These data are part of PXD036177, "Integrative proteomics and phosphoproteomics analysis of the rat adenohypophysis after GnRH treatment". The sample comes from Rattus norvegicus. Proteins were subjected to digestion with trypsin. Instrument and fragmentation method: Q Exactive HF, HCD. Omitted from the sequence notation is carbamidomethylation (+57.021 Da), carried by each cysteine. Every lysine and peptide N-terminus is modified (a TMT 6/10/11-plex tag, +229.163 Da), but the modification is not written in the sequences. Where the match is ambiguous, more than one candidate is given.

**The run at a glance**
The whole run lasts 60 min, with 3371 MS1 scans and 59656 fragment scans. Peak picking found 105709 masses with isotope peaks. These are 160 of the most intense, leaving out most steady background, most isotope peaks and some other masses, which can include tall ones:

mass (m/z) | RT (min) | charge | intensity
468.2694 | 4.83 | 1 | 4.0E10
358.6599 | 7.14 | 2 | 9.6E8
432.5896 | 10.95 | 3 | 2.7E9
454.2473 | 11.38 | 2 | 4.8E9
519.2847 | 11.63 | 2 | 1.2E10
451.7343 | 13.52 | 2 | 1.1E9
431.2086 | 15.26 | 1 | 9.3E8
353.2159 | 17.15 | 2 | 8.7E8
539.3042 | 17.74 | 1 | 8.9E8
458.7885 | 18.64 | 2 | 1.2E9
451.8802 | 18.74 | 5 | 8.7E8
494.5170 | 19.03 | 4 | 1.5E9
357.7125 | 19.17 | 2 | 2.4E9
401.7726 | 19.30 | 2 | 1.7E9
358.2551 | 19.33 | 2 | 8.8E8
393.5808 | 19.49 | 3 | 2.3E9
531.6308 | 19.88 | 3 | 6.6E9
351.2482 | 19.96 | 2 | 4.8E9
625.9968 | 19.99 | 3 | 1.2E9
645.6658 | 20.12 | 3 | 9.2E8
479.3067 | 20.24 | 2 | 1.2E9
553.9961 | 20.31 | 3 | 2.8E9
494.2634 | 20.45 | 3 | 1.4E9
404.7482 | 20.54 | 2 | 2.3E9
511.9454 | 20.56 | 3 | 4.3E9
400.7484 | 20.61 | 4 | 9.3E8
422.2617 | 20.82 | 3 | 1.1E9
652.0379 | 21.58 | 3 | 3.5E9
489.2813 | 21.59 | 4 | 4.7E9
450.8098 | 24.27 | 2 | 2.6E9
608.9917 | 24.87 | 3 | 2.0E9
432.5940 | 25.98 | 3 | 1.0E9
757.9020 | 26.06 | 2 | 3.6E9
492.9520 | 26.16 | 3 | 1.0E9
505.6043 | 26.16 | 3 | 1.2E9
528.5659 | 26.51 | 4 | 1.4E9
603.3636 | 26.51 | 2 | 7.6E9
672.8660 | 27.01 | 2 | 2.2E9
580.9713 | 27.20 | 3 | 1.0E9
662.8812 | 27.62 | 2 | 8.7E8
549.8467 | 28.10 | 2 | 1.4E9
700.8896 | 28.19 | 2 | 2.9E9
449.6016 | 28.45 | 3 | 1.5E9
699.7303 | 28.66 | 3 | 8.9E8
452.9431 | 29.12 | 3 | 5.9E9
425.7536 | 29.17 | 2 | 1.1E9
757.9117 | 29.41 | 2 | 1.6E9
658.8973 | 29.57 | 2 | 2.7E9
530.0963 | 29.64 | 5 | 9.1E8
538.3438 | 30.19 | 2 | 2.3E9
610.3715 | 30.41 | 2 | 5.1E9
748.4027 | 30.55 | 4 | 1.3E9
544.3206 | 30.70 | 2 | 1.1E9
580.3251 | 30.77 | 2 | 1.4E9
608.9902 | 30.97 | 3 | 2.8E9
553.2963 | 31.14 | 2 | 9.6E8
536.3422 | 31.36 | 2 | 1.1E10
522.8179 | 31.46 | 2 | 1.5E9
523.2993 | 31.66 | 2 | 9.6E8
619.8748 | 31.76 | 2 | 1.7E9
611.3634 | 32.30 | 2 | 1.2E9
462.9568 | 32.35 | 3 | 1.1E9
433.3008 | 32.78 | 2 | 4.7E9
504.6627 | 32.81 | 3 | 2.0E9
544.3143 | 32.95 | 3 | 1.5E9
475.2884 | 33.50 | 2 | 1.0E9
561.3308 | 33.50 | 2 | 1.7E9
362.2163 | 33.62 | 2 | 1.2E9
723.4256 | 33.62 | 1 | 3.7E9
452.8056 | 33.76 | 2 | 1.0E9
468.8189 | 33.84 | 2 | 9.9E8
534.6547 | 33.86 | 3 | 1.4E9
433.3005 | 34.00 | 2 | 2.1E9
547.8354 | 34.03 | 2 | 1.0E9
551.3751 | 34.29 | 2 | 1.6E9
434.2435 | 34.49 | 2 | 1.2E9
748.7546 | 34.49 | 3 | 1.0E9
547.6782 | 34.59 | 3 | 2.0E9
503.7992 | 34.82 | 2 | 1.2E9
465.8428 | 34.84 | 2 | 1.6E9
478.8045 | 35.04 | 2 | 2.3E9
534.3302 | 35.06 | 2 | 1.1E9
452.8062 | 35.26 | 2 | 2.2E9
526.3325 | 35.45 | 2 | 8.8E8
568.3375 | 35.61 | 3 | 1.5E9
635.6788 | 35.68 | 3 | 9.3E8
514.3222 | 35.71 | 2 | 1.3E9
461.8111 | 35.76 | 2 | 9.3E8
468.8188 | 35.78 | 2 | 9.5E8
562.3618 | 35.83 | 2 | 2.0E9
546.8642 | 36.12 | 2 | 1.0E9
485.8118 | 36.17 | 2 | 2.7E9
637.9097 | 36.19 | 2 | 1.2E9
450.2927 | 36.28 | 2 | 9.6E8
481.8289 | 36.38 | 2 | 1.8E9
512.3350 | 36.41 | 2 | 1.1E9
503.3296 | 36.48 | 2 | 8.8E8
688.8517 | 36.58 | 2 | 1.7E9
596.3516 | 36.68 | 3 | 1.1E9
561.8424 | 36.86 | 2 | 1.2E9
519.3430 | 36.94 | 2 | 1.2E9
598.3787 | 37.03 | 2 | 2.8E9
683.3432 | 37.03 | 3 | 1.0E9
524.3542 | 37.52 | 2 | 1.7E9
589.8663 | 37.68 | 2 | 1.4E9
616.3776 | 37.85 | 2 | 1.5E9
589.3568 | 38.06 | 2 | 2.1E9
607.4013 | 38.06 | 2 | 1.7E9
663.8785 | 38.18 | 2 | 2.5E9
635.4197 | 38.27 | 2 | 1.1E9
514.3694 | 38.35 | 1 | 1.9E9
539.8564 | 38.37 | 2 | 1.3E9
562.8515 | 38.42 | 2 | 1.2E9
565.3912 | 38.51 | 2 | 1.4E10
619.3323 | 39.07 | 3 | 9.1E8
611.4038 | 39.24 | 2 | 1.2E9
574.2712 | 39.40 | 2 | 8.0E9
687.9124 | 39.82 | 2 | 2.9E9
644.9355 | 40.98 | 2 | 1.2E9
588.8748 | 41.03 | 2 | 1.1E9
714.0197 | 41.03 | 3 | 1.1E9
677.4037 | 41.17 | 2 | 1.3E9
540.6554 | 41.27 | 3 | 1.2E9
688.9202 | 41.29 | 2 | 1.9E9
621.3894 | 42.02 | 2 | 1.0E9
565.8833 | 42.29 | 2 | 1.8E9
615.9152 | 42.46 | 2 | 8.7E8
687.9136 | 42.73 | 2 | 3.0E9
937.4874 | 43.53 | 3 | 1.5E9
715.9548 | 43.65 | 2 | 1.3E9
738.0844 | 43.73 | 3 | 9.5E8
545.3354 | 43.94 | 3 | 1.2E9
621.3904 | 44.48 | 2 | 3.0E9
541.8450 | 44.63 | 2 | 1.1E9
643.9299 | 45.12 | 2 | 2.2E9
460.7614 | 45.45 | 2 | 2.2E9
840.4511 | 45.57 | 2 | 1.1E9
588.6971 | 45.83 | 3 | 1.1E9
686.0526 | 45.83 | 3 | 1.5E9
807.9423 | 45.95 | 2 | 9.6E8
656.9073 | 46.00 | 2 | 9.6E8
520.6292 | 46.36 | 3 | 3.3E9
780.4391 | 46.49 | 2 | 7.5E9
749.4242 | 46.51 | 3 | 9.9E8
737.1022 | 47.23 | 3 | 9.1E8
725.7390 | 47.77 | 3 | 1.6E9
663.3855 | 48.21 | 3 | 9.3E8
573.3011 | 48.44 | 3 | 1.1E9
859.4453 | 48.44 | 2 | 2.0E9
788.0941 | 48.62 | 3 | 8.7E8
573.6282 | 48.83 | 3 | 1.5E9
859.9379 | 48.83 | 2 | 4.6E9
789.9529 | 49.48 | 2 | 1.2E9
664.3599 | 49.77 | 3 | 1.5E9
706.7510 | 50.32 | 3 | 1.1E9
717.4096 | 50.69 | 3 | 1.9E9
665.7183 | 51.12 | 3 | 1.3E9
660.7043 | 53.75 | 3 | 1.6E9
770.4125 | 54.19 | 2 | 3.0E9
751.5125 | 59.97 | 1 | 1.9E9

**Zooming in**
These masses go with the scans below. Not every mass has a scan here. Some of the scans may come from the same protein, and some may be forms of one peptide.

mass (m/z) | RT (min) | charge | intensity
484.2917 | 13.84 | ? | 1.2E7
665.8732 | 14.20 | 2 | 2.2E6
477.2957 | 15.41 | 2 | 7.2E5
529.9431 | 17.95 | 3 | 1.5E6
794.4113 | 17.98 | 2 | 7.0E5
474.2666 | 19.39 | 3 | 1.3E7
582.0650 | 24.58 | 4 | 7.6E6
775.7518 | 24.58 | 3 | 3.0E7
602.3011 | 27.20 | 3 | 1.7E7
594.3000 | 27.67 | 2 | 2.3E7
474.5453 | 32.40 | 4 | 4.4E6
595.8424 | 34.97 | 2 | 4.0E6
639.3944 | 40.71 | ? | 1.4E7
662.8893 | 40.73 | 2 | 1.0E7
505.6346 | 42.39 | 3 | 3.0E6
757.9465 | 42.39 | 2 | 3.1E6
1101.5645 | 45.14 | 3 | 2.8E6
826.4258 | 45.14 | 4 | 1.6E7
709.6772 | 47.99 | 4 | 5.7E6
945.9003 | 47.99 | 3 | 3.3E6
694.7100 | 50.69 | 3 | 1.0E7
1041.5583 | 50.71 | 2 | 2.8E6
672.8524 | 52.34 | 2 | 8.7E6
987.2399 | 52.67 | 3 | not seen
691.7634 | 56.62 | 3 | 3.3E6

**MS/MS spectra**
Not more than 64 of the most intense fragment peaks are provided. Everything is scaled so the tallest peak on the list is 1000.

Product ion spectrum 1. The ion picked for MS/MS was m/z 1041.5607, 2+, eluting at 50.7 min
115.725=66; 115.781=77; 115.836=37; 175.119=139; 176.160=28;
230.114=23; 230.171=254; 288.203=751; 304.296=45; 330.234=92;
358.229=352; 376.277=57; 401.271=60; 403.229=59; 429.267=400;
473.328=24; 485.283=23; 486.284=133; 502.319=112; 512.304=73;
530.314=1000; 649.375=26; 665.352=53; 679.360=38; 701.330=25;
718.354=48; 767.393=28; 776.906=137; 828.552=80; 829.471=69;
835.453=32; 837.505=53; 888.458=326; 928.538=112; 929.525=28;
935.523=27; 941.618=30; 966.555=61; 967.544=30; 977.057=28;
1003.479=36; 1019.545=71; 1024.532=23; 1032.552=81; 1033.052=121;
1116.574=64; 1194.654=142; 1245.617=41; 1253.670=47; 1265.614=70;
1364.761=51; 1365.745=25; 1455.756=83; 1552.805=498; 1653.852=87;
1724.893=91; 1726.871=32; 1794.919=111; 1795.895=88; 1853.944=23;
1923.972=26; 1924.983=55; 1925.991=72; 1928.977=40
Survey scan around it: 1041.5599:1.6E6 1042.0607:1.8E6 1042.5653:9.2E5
Sequence: QATPPIELDAVWEDIR
Confidence: high, 99%
Alternatives: none close
From: Pre-mRNA processing factor 40 homolog A (Prpf40a, A0A8I5ZVY5)
Peaks accounted for: 175.12 is y1 +R; 288.20 is y2 +I; 403.23 is y3 +D; 718.35 is y5 +WE; 888.46 is y7 +AV; 1003.48 is y8 +D; 1116.57 is y9 +L; 1245.62 is y10 +E; 1455.76 is y12 +PI; 1552.81 is y13 +P; 776.91 is y13²⁺; 1653.85 is y14 +T; 1724.89 is y15 +A; 358.23 is b1 +Q; 429.27 is b2 +A; 530.31 is b3 +T; 837.51 is b6 +PPI; 966.56 is b7 +E; 1194.65 is b9 +LD; 1364.76 is b11 +AV; 1794.92 is b14 +WED; 701.33 is y5-NH3; 512.30 is b3-H2O; 330.23 is a1; 401.27 is a2; 502.32 is a3; 1032.55 is p-H2O²⁺; 1033.05 is p-NH3²⁺; 665.35 is internal PPIELD; 230.17 is tag ion

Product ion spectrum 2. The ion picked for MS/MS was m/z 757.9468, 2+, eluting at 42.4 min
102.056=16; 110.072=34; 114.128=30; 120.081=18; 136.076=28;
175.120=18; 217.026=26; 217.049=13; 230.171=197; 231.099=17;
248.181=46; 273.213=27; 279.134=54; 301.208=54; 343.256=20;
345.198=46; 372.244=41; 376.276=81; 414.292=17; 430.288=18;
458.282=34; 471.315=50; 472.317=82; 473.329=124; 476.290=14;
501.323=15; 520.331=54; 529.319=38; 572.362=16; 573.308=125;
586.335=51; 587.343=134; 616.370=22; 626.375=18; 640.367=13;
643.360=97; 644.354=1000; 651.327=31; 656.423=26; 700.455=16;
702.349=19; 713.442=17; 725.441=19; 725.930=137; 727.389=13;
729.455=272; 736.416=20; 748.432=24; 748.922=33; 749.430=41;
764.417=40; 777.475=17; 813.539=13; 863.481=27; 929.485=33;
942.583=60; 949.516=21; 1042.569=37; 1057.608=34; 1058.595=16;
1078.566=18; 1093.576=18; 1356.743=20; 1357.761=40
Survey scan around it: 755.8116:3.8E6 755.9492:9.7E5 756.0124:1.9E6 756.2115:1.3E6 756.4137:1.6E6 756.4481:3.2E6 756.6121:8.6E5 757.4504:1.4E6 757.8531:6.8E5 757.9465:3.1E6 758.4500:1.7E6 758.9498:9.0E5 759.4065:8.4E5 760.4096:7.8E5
Sequence: DIN(deam)ELNLPK
Confidence: high, 99%
Alternatives: none close
From: Charged multivesicular body protein 2A (Ube2m, A0A8I5ZYZ8)
Peaks accounted for: 376.28 is y1 +K; 473.33 is y2 +P; 700.46 is y4 +NL; 813.54 is y5 +L; 942.58 is y6 +E; 1057.61 is y7 +N(deam); 345.20 is b1 +D; 458.28 is b2 +I; 573.31 is b3 +N(deam); 702.35 is b4 +E; 929.49 is b6 +LN; 1042.57 is b7 +L; 430.29 is a2; 749.43 is p-NH3²⁺; 102.06 is E immonium; 230.17 is tag ion

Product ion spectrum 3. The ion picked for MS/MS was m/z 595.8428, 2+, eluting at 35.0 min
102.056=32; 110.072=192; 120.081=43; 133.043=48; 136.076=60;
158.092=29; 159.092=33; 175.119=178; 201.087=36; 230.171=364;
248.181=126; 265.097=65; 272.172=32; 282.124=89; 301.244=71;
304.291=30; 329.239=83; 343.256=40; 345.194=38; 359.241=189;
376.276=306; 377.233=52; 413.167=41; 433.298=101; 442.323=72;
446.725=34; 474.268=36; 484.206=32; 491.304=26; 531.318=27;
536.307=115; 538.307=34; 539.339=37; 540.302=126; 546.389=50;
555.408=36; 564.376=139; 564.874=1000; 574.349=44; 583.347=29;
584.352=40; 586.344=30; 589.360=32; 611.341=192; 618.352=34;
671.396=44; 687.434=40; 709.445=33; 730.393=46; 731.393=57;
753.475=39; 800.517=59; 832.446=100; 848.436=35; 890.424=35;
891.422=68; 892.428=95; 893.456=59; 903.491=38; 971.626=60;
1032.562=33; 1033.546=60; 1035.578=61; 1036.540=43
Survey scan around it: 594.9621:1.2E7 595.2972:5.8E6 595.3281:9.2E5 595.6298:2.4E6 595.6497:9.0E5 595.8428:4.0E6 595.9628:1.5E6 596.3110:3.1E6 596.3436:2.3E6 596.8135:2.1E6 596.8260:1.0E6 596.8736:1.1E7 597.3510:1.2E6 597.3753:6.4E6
Sequence: IQDM(ox)VAIR
Confidence: fairly high, 90%
Alternatives: none close
From: E3 ubiquitin-protein ligase UBR4 (Ubr4, Q2TL32)
Peaks accounted for: 175.12 is y1 +R; 359.24 is y3 +AI; 848.44 is y7; 343.26 is b1 +I; 586.34 is b3 +QD; 832.45 is b5 +M(ox)V; 903.49 is b6 +A; 158.09 is y1-NH3; 230.17 is tag ion

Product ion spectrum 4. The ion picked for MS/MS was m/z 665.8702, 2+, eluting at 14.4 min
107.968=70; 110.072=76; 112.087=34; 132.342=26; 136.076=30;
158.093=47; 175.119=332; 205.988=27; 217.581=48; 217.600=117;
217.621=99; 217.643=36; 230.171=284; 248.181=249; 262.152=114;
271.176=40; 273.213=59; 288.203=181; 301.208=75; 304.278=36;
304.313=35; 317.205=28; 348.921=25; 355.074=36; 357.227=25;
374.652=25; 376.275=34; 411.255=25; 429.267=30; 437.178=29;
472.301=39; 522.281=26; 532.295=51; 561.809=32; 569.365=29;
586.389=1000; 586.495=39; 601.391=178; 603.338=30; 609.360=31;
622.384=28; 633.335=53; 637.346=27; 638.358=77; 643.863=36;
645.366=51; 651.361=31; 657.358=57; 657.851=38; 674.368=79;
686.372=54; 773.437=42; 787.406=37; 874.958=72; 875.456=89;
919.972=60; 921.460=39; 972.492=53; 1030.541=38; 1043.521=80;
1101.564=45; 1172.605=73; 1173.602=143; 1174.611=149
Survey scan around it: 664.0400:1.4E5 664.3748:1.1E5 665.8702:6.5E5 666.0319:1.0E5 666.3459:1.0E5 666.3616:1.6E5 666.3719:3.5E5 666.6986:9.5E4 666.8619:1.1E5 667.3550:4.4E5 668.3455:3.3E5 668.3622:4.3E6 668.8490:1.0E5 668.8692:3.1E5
Sequence: AQQETANAIR
Confidence: fairly high, 90%
Alternatives: none close
From: Similar to Myb protein P42POP (Predicted) (Mypop, A6J8I7)
Peaks accounted for: 175.12 is y1 +R; 288.20 is y2 +I; 645.37 is y6; 1030.54 is y9 +QQE; 301.21 is b1 +A; 429.27 is b2 +Q; 686.37 is b4 +QE; 787.41 is b5 +T; 972.49 is b7 +AN; 1043.52 is b8 +A; 158.09 is y1-NH3; 271.18 is y2-NH3; 411.26 is b2-H2O; 273.21 is a1; 657.36 is p-NH3²⁺; 112.09 is R-NH3 immonium; 230.17 is tag ion

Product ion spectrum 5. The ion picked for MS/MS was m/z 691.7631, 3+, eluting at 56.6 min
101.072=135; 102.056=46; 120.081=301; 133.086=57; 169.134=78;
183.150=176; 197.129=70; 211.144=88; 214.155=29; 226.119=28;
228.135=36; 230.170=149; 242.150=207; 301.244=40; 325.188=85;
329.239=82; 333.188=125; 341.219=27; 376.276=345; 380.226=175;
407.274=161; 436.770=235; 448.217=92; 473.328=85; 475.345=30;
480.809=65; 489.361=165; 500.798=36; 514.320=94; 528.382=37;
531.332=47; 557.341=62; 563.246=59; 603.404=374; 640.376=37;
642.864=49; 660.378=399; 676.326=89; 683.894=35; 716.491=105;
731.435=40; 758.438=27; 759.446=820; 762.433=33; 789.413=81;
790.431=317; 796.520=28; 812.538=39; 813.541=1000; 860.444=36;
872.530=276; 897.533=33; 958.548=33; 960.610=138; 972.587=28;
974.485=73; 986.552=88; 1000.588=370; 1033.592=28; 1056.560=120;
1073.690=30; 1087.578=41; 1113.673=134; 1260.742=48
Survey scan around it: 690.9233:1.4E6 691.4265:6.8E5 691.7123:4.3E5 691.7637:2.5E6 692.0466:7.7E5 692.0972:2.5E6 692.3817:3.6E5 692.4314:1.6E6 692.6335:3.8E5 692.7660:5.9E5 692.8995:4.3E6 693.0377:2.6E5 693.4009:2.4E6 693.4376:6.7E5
Sequence: STLEVLQLFPINIK
Confidence: high, 99%
Alternatives: none close
From: E3 ubiquitin-protein ligase UBR4 (Ubr4, Q2TL32)
Peaks accounted for: 376.28 is y1 +K; 489.36 is y2 +I; 603.40 is y3 +N; 716.49 is y4 +I; 813.54 is y5 +P; 407.27 is y5²⁺; 960.61 is y6 +F; 480.81 is y6²⁺; 1073.69 is y7 +L; 531.33 is b3 +STL; 660.38 is b4 +E; 759.45 is b5 +V; 872.53 is b6 +L; 1000.59 is b7 +Q; 1113.67 is b8 +L; 1260.74 is b9 +F; 796.52 is y5-NH3; 183.15 is internal PI-CO; 211.14 is internal PI; 214.16 is internal LQ-CO; 228.14 is internal IN; 242.15 is internal LQ; 325.19 is internal PIN; 341.22 is internal VLQ; 101.07 is Q immonium; 102.06 is E immonium; 120.08 is F immonium; 230.17 is tag ion

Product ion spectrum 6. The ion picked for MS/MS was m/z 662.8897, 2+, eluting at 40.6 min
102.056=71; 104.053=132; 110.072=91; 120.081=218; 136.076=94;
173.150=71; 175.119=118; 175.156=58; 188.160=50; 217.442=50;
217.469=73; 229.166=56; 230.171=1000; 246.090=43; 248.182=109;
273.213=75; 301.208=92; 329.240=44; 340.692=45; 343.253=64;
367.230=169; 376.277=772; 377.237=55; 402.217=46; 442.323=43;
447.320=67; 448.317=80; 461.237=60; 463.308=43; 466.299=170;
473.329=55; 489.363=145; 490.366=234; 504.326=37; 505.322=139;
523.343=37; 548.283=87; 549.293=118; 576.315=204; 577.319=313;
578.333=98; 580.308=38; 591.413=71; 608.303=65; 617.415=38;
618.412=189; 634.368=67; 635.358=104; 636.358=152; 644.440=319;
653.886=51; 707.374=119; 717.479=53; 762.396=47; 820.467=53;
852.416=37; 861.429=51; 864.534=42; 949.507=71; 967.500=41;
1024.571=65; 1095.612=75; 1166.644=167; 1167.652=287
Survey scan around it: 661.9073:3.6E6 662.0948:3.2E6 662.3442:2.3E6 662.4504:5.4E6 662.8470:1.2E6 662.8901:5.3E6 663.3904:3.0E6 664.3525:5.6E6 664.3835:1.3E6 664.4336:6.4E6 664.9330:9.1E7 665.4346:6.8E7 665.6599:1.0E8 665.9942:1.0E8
Sequence: ACFVLEK
Confidence: high, 99%
Alternatives: none close
From: Melanoma-associated antigen D1 (Maged1, Q9ES73)
Peaks accounted for: 376.28 is y1 +K; 505.32 is y2 +E; 618.41 is y3 +L; 717.48 is y4 +V; 864.53 is y5 +F; 1024.57 is y6 +C; 301.21 is b1 +A; 461.24 is b2 +C; 608.30 is b3 +F; 707.37 is b4 +V; 820.47 is b5 +L; 949.51 is b6 +E; 273.21 is a1; 580.31 is a3; 653.89 is p-H2O²⁺; 102.06 is E immonium; 120.08 is F immonium; 230.17 is tag ion

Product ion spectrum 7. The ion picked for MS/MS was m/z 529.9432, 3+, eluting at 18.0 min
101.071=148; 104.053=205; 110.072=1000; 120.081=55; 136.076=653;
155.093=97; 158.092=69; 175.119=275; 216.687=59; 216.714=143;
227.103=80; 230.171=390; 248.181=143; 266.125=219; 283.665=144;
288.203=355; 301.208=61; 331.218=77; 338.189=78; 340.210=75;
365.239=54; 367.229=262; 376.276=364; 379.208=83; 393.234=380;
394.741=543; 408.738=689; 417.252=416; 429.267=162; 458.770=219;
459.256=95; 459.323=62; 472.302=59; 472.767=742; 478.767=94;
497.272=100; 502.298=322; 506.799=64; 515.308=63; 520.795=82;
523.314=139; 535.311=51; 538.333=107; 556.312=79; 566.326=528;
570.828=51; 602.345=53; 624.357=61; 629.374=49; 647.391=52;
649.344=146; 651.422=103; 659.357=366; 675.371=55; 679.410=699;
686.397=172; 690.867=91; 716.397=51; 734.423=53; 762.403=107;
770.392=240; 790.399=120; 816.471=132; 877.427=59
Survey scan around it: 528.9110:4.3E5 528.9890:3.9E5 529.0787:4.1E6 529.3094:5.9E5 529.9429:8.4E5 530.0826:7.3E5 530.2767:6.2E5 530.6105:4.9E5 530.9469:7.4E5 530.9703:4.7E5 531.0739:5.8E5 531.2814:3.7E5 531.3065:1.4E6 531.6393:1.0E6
Sequence: TPSSGMSSTM(ox)K
Confidence: fairly high, 90%
Alternatives: none close
From: E3 ubiquitin-protein ligase UBR4 (Ubr4, Q2TL32)
Peaks accounted for: 376.28 is y1 +K; 523.31 is y2 +M(ox); 624.36 is y3 +T; 331.22 is b1 +T; 515.31 is b3 +PS; 602.35 is b4 +S; 659.36 is b5 +G; 790.40 is b6 +M; 877.43 is b7 +S; 647.39 is y4-CH4SO; 734.42 is y5-CH4SO; 762.40 is a6; 104.05 is M immonium; 230.17 is tag ion

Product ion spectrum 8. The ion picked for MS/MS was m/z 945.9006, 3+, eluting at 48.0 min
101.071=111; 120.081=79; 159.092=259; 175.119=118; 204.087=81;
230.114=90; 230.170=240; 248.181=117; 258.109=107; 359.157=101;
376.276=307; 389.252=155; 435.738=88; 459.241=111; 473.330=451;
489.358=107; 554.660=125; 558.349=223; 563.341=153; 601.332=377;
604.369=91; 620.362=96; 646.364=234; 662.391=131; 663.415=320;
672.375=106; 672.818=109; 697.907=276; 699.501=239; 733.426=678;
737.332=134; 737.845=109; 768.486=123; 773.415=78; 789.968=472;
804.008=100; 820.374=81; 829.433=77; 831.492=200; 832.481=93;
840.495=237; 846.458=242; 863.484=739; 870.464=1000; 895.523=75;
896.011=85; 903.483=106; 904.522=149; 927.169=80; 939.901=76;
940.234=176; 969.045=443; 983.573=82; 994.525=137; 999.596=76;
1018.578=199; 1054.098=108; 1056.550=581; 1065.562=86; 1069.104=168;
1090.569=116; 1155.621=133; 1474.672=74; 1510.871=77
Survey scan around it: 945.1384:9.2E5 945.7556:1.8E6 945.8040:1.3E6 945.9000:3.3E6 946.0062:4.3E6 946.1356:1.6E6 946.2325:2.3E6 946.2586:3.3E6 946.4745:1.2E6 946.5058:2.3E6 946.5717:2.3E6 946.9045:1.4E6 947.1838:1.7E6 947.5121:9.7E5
Sequence: NDVSLKPLPLATEEGNPLLK
Confidence: high, 99%
Alternatives: none close
From: Neutral amino acid transporter B(0) (Slc1a5, D3ZJ25)
Peaks accounted for: 376.28 is y1 +K; 489.36 is y2 +L; 699.50 is y4 +PL; 999.60 is y7 +EGN; 1510.87 is y12; 459.24 is b2 +ND; 558.35 is b6²⁺; 663.42 is b8²⁺ +PL; 768.49 is b10²⁺ +PL; 804.01 is b11²⁺ +A; 983.57 is b14²⁺ +TEE; 1069.10 is b16²⁺ +GN; 939.90 is p-H2O³⁺; 940.23 is p-NH3³⁺; 230.17 is tag ion

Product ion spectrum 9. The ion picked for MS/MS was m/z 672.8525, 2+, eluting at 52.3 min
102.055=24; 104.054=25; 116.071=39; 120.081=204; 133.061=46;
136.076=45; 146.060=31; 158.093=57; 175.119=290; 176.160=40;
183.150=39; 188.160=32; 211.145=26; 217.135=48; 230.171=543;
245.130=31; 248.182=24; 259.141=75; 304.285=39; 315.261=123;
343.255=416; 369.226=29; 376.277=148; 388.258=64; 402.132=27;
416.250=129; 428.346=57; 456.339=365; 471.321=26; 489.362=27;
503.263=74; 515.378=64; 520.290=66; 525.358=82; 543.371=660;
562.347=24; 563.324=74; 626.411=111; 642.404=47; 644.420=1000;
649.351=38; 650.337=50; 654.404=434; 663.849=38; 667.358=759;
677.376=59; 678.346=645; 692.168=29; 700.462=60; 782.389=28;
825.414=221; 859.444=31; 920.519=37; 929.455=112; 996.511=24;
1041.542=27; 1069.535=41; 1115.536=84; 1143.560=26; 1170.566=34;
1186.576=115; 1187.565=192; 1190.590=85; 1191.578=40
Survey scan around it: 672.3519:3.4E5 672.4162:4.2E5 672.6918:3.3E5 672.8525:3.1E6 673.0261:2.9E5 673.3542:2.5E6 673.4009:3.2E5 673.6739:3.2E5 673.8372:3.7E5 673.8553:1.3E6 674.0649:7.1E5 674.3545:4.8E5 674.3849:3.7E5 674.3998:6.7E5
Sequence: WFDFPFTR
Confidence: high, 99%
Alternatives: none close
From: E3 ubiquitin-protein ligase UBR4 (Ubr4, Q2TL32)
Peaks accounted for: 175.12 is y1 +R; 520.29 is y4 +PFT; 667.36 is y5 +F; 782.39 is y6 +D; 929.46 is y7 +F; 416.25 is b1 +W; 563.32 is b2 +F; 678.35 is b3 +D; 825.41 is b4 +F; 1069.54 is b6 +PF; 158.09 is y1-NH3; 259.14 is y2-NH3; 503.26 is y4-NH3; 649.35 is y5-H2O; 388.26 is a1; 1041.54 is a6; 663.85 is p-H2O²⁺; 120.08 is F immonium; 230.17 is tag ion

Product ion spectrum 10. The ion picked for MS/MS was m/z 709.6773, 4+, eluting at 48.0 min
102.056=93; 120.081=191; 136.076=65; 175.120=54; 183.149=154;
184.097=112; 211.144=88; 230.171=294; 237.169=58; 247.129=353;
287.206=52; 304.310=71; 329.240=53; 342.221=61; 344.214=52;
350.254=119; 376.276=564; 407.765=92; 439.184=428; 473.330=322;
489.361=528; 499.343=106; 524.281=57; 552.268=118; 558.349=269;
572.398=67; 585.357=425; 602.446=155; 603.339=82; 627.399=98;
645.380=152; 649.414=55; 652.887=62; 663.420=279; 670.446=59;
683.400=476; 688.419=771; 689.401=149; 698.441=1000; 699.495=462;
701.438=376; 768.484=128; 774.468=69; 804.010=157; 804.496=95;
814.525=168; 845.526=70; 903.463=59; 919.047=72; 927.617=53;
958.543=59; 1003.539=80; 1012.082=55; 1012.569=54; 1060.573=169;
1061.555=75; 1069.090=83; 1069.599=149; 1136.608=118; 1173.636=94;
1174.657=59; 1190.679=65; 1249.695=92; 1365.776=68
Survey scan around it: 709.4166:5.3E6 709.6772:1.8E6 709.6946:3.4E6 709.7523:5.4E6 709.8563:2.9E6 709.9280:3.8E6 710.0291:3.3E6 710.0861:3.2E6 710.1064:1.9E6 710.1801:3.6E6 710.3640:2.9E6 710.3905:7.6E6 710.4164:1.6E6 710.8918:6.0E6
The same neutral mass as scan 8, at another charge and at about the same time. The peaks in common include scan 8's b6²⁺, b8²⁺, b10²⁺, b11²⁺, b16²⁺, y1, y2 and y4.
Sequence: NDVSLKPLPLATEEGNPLLK
Confidence: high, 99%
Alternatives: none close
From: Neutral amino acid transporter B(0) (Slc1a5, D3ZJ25)
Peaks accounted for: 376.28 is y1 +K; 489.36 is y2 +L; 602.45 is y3 +L; 699.50 is y4 +P; 350.25 is y4²⁺; 344.21 is b1 +N; 558.35 is b6²⁺; 663.42 is b8²⁺ +PL; 768.48 is b10²⁺ +PL; 804.01 is b11²⁺ +A; 919.05 is b13²⁺ +TE; 1012.08 is b15²⁺ +EG; 1069.09 is b16²⁺ +N; 845.53 is b12-H2O²⁺; 102.06 is E immonium; 230.17 is tag ion; 1069.60 is b16²⁺ M+1

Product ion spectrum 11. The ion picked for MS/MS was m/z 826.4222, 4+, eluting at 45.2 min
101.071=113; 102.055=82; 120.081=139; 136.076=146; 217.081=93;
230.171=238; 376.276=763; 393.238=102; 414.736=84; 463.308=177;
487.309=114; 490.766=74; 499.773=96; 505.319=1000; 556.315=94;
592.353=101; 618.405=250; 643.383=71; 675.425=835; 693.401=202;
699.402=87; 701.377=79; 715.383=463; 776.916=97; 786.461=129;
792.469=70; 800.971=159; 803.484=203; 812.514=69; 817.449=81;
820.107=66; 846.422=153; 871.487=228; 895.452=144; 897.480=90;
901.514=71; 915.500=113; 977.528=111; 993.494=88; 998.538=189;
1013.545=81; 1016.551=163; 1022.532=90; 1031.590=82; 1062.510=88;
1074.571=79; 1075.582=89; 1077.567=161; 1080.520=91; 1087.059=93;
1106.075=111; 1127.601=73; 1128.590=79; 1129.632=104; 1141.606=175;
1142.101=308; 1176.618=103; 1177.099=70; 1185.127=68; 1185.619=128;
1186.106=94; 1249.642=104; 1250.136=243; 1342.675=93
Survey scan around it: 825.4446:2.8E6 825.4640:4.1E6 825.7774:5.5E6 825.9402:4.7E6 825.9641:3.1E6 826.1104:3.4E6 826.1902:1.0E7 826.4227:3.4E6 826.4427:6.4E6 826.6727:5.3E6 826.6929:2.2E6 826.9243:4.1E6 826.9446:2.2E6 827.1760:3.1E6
Sequence: GEVAEMFSYEESNPKDPAAVTESK
Confidence: high, 99%
Alternatives: none close
From: Histocompatibility 13 (Predicted), isoform CRA_d (Hm13, A6KHP9)
Peaks accounted for: 376.28 is y1 +K; 463.31 is y2 +S; 592.35 is y3 +E; 693.40 is y4 +T; 792.47 is y5 +V; 1031.59 is y8 +PAA; 800.97 is y11²⁺ +PKD; 901.51 is y13²⁺ +SN; 715.38 is b5; 846.42 is b6 +M; 993.49 is b7 +F; 1080.52 is b8 +S; 1062.51 is b8-H2O; 487.31 is a3; 102.06 is E immonium; 120.08 is F immonium; 136.08 is Y immonium; 230.17 is tag ion
Probable second peptide in the scan: LEQDLSTIQSIQRPDAEGASEQGLEK, 4+, precursor 825.94. Ions: 505.32 is y2; 618.41 is y3; 675.43 is y4; 803.48 is y5; 915.50 is b6; 1016.55 is b7; 1129.63 is b8

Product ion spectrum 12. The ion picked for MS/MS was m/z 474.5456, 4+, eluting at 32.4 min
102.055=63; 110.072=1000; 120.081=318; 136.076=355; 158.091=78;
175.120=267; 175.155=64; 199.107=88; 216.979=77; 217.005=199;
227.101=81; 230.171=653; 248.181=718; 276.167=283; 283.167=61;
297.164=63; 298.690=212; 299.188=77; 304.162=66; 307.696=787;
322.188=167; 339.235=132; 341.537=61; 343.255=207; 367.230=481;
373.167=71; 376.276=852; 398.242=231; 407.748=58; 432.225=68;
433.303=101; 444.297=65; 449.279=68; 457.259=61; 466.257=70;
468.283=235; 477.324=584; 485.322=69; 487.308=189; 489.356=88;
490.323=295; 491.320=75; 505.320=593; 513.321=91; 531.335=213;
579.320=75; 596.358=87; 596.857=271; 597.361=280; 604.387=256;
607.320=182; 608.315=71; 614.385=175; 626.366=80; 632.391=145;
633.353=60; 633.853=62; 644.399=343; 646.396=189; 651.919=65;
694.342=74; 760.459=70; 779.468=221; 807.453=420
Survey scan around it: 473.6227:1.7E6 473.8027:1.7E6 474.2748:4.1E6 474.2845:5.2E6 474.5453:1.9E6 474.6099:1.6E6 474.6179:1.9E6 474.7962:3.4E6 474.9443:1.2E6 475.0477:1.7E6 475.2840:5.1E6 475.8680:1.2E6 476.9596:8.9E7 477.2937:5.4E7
Sequence: YLSQKNVVEK
Confidence: high, 98%
Alternatives: none close
From: E3 ubiquitin-protein ligase UBR4 (Ubr4, Q2TL32)
Peaks accounted for: 376.28 is y1 +K; 505.32 is y2 +E; 604.39 is y3 +V; 651.92 is y7²⁺; 596.86 is b6²⁺; 646.40 is b7²⁺ +V; 760.46 is b9²⁺ +VE; 487.31 is y2-H2O; 632.39 is p³⁺; 102.06 is E immonium; 136.08 is Y immonium; 230.17 is tag ion; 597.36 is b6²⁺ M+1

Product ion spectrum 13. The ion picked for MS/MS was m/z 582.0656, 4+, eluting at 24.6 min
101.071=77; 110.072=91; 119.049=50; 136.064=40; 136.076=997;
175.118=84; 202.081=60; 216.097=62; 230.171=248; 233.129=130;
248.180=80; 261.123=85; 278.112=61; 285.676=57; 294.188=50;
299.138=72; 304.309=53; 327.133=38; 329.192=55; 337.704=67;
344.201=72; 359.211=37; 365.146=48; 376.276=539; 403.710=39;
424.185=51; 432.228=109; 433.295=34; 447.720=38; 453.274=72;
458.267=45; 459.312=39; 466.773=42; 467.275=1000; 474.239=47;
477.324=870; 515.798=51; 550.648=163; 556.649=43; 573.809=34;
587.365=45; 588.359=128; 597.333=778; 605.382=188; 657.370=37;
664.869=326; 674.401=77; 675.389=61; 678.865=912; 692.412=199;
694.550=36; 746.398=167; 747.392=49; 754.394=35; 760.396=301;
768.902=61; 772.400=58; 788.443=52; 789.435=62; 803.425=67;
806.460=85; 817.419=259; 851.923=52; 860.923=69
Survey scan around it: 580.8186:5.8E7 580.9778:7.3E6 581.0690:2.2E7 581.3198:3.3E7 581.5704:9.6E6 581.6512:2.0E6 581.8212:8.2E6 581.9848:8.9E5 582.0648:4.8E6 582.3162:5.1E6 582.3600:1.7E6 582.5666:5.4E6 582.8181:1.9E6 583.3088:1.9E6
Sequence: SDSGKPYYYNSQTK
Confidence: high, 99%
Alternatives: none close
From: Pre-mRNA processing factor 40 homolog A (Prpf40a, A0A8I5ZVY5)
Peaks accounted for: 376.28 is y1 +K; 477.32 is y2 +T; 605.38 is y3 +Q; 692.41 is y4 +S; 806.46 is y5 +N; 432.23 is b2 +SD; 467.28 is b5²⁺ +SGK; 515.80 is b6²⁺ +P; 597.33 is b7²⁺ +Y; 678.87 is b8²⁺ +Y; 760.40 is b9²⁺ +Y; 817.42 is b10²⁺ +N; 459.31 is y2-H2O; 588.36 is y3-NH3; 294.19 is y3-H2O²⁺; 674.40 is y4-H2O; 675.39 is y4-NH3; 337.70 is y4-H2O²⁺; 788.44 is y5-H2O; 789.44 is y5-NH3; 458.27 is b5-H2O²⁺; 851.92 is b11-H2O²⁺; 202.08 is internal NS; 216.10 is internal SQ; 233.13 is internal PY-CO; 261.12 is internal PY; 278.11 is internal YN; 299.14 is internal YY-CO; 327.13 is internal YY; 365.15 is internal YNS; 424.19 is internal PYY; 101.07 is Q immonium; 136.08 is Y immonium; 230.17 is tag ion

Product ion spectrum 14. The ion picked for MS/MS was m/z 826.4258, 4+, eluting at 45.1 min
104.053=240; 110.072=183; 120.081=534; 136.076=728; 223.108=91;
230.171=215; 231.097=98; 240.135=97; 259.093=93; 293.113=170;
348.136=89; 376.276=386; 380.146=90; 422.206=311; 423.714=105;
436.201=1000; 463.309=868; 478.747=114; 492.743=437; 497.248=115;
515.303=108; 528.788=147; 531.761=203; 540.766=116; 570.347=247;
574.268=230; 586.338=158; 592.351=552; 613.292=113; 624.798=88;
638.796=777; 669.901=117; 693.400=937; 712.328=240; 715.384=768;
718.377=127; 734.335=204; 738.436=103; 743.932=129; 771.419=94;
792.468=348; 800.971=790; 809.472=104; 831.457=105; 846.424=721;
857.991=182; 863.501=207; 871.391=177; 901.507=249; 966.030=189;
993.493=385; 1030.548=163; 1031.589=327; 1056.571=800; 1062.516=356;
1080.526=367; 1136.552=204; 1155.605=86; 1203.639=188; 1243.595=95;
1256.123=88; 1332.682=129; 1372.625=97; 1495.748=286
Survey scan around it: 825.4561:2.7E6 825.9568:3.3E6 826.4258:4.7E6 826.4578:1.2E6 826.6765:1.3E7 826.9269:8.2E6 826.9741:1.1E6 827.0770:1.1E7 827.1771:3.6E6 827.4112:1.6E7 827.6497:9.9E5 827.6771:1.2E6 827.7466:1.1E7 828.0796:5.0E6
Same precursor as scan 11 and at about the same time. Recurring here: scan 11's y1, y2, y3, y4, y5, y8, y11²⁺ and y13²⁺.
Sequence: GEVAEMFSYEESNPKDPAAVTESK
Confidence: high, 99%
Alternatives: none close
From: Histocompatibility 13 (Predicted), isoform CRA_d (Hm13, A6KHP9)
Peaks accounted for: 376.28 is y1 +K; 463.31 is y2 +S; 592.35 is y3 +E; 693.40 is y4 +T; 792.47 is y5 +V; 863.50 is y6 +A; 1031.59 is y8 +PA; 800.97 is y11²⁺ +PKD; 857.99 is y12²⁺ +N; 901.51 is y13²⁺ +S; 966.03 is y14²⁺ +E; 1030.55 is y15²⁺ +E; 1155.61 is y17²⁺ +SY; 515.30 is b3 +GEV; 586.34 is b4 +A; 715.38 is b5 +E; 846.42 is b6 +M; 993.49 is b7 +F; 1080.53 is b8 +S; 1243.60 is b9 +Y; 1372.63 is b10 +E; 1136.55 is b16²⁺; 1256.12 is b19²⁺ +PAA; 743.93 is y10-NH3²⁺; 1062.52 is b8-H2O; 231.10 is internal TE; 240.14 is internal PAA; 259.09 is internal EE; 293.11 is internal YE; 380.15 is internal SYE; 570.35 is internal PKD; 738.44 is internal PKDPA; 809.47 is internal PKDPAA; 104.05 is M immonium; 120.08 is F immonium; 136.08 is Y immonium; 230.17 is tag ion

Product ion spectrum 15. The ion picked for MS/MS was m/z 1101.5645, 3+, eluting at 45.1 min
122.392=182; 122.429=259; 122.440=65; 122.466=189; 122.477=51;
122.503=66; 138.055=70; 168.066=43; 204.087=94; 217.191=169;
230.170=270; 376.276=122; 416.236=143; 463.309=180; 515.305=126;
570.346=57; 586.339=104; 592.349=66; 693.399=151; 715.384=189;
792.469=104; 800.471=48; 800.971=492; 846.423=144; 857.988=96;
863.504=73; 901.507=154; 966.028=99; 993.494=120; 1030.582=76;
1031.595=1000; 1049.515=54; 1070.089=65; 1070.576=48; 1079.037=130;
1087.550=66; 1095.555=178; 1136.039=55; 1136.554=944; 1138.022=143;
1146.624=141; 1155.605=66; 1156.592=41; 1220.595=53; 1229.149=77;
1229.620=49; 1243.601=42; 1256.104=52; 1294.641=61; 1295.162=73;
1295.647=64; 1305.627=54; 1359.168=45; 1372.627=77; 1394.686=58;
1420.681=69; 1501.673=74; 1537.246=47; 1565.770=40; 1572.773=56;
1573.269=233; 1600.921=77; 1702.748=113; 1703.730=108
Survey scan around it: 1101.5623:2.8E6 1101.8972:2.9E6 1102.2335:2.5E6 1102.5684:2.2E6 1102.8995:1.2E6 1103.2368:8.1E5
The same neutral mass as scan 14, at another charge and at about the same time. The peaks in common include scan 14's y5, y6, y8, y11²⁺, y12²⁺, y13²⁺, y14²⁺ and y17²⁺.
Sequence: GEVAEMFSYEESNPKDPAAVTESK
Confidence: high, 99%
Alternatives: none close
From: Histocompatibility 13 (Predicted), isoform CRA_d (Hm13, A6KHP9)
Peaks accounted for: 376.28 is y1 +K; 463.31 is y2 +S; 592.35 is y3 +E; 693.40 is y4 +T; 792.47 is y5 +V; 863.50 is y6 +A; 1031.60 is y8 +PA; 1146.62 is y9 +D; 1600.92 is y11 +PK; 800.97 is y11²⁺; 857.99 is y12²⁺ +N; 901.51 is y13²⁺ +S; 966.03 is y14²⁺ +E; 1155.61 is y17²⁺ +SYE; 1229.15 is y18²⁺ +F; 1294.64 is y19²⁺ +M; 1359.17 is y20²⁺ +E; 1394.69 is y21²⁺ +A; 416.24 is b2 +GE; 515.31 is b3 +V; 586.34 is b4 +A; 715.38 is b5 +E; 846.42 is b6 +M; 993.49 is b7 +F; 1243.60 is b9 +SY; 1372.63 is b10 +E; 1501.67 is b11 +E; 1702.75 is b13 +SN; 1079.04 is b15²⁺ +PK; 1136.55 is b16²⁺ +D; 1220.60 is b18²⁺ +PA; 1256.10 is b19²⁺ +A; 1305.63 is b20²⁺ +V; 1420.68 is b22²⁺ +TE; 1095.56 is p-H2O³⁺; 570.35 is internal PKD; 230.17 is tag ion

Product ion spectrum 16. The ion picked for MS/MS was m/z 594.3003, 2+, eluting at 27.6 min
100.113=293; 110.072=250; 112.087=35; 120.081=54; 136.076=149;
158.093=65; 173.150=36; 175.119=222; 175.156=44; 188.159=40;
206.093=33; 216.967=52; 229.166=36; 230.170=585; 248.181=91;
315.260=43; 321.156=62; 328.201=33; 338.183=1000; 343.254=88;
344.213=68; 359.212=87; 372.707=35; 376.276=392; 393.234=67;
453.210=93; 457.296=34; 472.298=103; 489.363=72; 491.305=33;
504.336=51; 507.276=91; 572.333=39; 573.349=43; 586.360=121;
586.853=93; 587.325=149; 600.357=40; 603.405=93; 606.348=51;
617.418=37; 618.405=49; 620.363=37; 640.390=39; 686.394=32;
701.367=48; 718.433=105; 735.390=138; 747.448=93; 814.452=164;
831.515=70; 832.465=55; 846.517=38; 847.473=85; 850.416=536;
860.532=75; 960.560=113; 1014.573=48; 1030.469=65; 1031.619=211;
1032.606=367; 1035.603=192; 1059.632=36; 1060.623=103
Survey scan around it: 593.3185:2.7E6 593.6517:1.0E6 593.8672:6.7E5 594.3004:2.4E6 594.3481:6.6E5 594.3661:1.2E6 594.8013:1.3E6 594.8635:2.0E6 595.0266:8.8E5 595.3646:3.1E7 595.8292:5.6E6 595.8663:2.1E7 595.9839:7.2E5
Sequence: YNLDDYR
Confidence: high, 99%
Alternatives: none close
From: E3 ubiquitin-protein ligase UBR4 (Ubr4, Q2TL32)
Peaks accounted for: 175.12 is y1 +R; 338.18 is y2 +Y; 453.21 is y3 +D; 393.23 is b1 +Y; 507.28 is b2 +N; 620.36 is b3 +L; 735.39 is b4 +D; 850.42 is b5 +D; 158.09 is y1-NH3; 321.16 is y2-NH3; 112.09 is R-NH3 immonium; 136.08 is Y immonium; 230.17 is tag ion

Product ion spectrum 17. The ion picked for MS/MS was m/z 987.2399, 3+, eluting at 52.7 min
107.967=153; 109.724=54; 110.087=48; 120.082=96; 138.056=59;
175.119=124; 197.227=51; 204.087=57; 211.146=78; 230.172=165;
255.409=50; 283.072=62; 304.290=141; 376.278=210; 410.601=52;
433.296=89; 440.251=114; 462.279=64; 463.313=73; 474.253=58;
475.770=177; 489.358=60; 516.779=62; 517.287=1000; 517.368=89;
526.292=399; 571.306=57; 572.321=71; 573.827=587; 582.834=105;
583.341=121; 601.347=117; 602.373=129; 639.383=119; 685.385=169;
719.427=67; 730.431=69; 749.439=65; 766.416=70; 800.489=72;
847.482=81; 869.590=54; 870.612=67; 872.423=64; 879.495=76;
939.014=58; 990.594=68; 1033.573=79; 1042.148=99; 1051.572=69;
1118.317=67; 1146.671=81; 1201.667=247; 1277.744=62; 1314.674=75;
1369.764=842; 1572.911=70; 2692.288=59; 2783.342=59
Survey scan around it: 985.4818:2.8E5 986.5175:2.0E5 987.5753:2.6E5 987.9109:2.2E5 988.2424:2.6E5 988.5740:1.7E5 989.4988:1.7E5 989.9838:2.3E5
Sequence: HAAQELATLLLSLPAPASVQQQSK
Confidence: high, 99%
Alternatives: none close
From: E3 ubiquitin-protein ligase UBR4 (Ubr4, Q2TL32)
Peaks accounted for: 376.28 is y1 +K; 463.31 is y2 +S; 719.43 is y4 +QQ; 847.48 is y5 +Q; 1033.57 is y7 +SV; 517.29 is y7²⁺; 1201.67 is y9 +PA; 601.35 is y9²⁺; 1369.76 is y11 +PA; 685.39 is y11²⁺; 766.42 is b5; 879.50 is b6 +L; 440.25 is b6²⁺; 475.77 is b7²⁺ +A; 1051.57 is b8 +T; 526.29 is b8²⁺; 582.83 is b9²⁺ +L; 1277.74 is b10 +L; 639.38 is b10²⁺; 573.83 is b9-H2O²⁺; 730.43 is b12-H2O²⁺; 1572.91 is b13-H2O; 211.15 is internal LP; 230.17 is tag ion; 583.34 is b9²⁺ M+1

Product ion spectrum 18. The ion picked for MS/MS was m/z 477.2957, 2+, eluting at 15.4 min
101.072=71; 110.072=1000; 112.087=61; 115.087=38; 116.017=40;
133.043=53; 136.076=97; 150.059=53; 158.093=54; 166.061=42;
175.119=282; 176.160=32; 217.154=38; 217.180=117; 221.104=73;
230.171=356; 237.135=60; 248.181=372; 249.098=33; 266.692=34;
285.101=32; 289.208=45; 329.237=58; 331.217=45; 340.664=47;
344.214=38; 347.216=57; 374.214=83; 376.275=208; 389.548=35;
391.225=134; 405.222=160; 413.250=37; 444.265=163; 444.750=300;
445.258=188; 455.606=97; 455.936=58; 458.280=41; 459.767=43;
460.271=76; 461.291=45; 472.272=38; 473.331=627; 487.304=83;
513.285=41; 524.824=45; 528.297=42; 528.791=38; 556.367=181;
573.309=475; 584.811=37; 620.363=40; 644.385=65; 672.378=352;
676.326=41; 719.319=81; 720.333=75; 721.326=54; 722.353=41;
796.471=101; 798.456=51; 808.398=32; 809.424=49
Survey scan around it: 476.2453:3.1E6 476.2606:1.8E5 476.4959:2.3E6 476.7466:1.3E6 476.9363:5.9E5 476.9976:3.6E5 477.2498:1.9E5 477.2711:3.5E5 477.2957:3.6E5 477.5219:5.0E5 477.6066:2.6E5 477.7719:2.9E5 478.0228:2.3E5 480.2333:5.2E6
Sequence: no confident match

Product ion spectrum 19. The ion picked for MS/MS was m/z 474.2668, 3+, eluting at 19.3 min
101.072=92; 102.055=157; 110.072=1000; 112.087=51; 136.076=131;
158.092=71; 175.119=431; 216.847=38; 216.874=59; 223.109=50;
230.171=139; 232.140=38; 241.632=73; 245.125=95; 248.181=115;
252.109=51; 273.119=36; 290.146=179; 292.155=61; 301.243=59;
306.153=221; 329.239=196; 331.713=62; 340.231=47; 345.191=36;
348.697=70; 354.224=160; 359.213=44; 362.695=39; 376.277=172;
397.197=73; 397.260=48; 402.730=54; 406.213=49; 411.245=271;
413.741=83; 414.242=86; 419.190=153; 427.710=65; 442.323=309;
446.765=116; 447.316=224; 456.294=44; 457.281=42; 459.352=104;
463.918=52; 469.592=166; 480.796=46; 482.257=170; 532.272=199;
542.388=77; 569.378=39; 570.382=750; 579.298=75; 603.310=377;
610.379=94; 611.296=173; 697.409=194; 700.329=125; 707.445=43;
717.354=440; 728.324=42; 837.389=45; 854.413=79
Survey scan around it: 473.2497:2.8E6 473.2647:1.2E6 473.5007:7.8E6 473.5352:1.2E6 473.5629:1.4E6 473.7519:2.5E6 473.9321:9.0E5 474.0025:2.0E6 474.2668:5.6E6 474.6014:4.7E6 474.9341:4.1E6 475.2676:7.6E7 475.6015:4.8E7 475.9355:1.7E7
Sequence: DHEISYAK
Confidence: high, 99%
Alternatives: none close
From: E3 ubiquitin-protein ligase UBR4 (Ubr4, Q2TL32)
Peaks accounted for: 376.28 is y1 +K; 447.32 is y2 +A; 610.38 is y3 +Y; 697.41 is y4 +S; 482.26 is b2 +DH; 241.63 is b2²⁺; 611.30 is b3 +E; 306.15 is b3²⁺; 362.70 is b4²⁺ +I; 406.21 is b5²⁺ +S; 102.06 is E immonium; 110.07 is H immonium; 136.08 is Y immonium; 230.17 is tag ion

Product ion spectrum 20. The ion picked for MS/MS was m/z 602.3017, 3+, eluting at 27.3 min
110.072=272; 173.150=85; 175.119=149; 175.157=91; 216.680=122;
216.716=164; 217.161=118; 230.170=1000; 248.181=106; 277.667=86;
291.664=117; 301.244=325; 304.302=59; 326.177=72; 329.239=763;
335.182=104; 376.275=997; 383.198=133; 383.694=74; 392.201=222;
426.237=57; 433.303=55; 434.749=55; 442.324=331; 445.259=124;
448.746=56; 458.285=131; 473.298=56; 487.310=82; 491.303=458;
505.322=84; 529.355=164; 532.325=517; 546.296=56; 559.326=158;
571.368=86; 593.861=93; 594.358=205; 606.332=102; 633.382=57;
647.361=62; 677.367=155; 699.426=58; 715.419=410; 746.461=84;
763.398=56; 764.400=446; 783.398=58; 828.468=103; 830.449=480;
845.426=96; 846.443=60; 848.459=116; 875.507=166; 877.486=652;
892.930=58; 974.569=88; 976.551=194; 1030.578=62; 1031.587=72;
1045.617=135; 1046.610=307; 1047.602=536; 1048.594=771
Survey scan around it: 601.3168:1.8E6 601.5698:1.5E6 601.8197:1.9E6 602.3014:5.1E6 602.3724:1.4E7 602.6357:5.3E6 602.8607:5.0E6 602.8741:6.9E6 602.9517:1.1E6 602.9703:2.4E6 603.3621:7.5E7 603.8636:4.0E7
Sequence: TNHSNIM(ox)DDPFIR
Confidence: fairly high, 90%
Alternatives: none close
From: COP9 signalosome complex subunit 2 (Cops2, P61203)
Peaks accounted for: 175.12 is y1 +R; 532.33 is y4 +PFI; 647.36 is y5 +D; 445.26 is b2 +TN; 291.66 is b3²⁺ +H; 335.18 is b4²⁺ +S; 783.40 is b5 +N; 392.20 is b5²⁺; 448.75 is b6²⁺ +I; 326.18 is b4-H2O²⁺; 383.20 is b5-H2O²⁺; 383.69 is b5-NH3²⁺; 110.07 is H immonium; 230.17 is tag ion

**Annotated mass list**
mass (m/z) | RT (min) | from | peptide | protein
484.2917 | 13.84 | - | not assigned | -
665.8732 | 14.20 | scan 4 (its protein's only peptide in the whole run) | AQQETANAIR | Mypop (rests on one peptide)
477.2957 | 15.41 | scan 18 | not assigned | -
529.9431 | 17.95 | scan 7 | TPSSGMSSTM(ox)K | Ubr4
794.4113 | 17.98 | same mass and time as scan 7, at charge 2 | TPSSGMSSTM(ox)K | Ubr4
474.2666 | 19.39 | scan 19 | DHEISYAK | Ubr4
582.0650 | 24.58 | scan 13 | SDSGKPYYYNSQTK | Prpf40a
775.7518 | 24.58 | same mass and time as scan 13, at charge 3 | SDSGKPYYYNSQTK | Prpf40a
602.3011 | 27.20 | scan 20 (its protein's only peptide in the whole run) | TNHSNIM(ox)DDPFIR | Cops2 (rests on one peptide)
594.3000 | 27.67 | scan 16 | YNLDDYR | Ubr4
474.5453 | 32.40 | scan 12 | YLSQKNVVEK | Ubr4
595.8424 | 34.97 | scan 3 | IQDM(ox)VAIR | Ubr4
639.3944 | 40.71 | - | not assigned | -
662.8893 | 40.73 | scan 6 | ACFVLEK | Maged1
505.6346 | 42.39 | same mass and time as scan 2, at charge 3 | DIN(deam)ELNLPK | Ube2m
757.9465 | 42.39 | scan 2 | DIN(deam)ELNLPK | Ube2m
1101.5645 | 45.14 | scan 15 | GEVAEMFSYEESNPKDPAAVTESK | Hm13
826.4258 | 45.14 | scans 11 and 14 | GEVAEMFSYEESNPKDPAAVTESK | Hm13
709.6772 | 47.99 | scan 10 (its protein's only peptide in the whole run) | NDVSLKPLPLATEEGNPLLK | Slc1a5 (rests on one peptide)
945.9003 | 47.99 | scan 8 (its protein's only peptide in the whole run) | NDVSLKPLPLATEEGNPLLK | Slc1a5 (rests on one peptide)
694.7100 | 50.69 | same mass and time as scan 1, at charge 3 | QATPPIELDAVWEDIR | Prpf40a
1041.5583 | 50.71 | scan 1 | QATPPIELDAVWEDIR | Prpf40a
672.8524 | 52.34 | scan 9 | WFDFPFTR | Ubr4
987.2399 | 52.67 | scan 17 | HAAQELATLLLSLPAPASVQQQSK | Ubr4
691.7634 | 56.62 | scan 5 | STLEVLQLFPINIK | Ubr4

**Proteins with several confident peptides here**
- Scans 1 and 13: 2 peptides of Pre-mRNA processing factor 40 homolog A (Prpf40a, A0A8I5ZVY5). These scans cover residues 269-282 and 815-830 of its 1016 residues.
- Scans 3, 5, 7, 9, 12, 16, 17 and 19: 8 peptides of E3 ubiquitin-protein ligase UBR4 (Ubr4, Q2TL32). These scans cover residues 1571-1580, 1702-1709, 1732-1742, 2139-2152, 2211-2218, 2384-2391, 2503-2526 and 4331-4337 of its 5194 residues.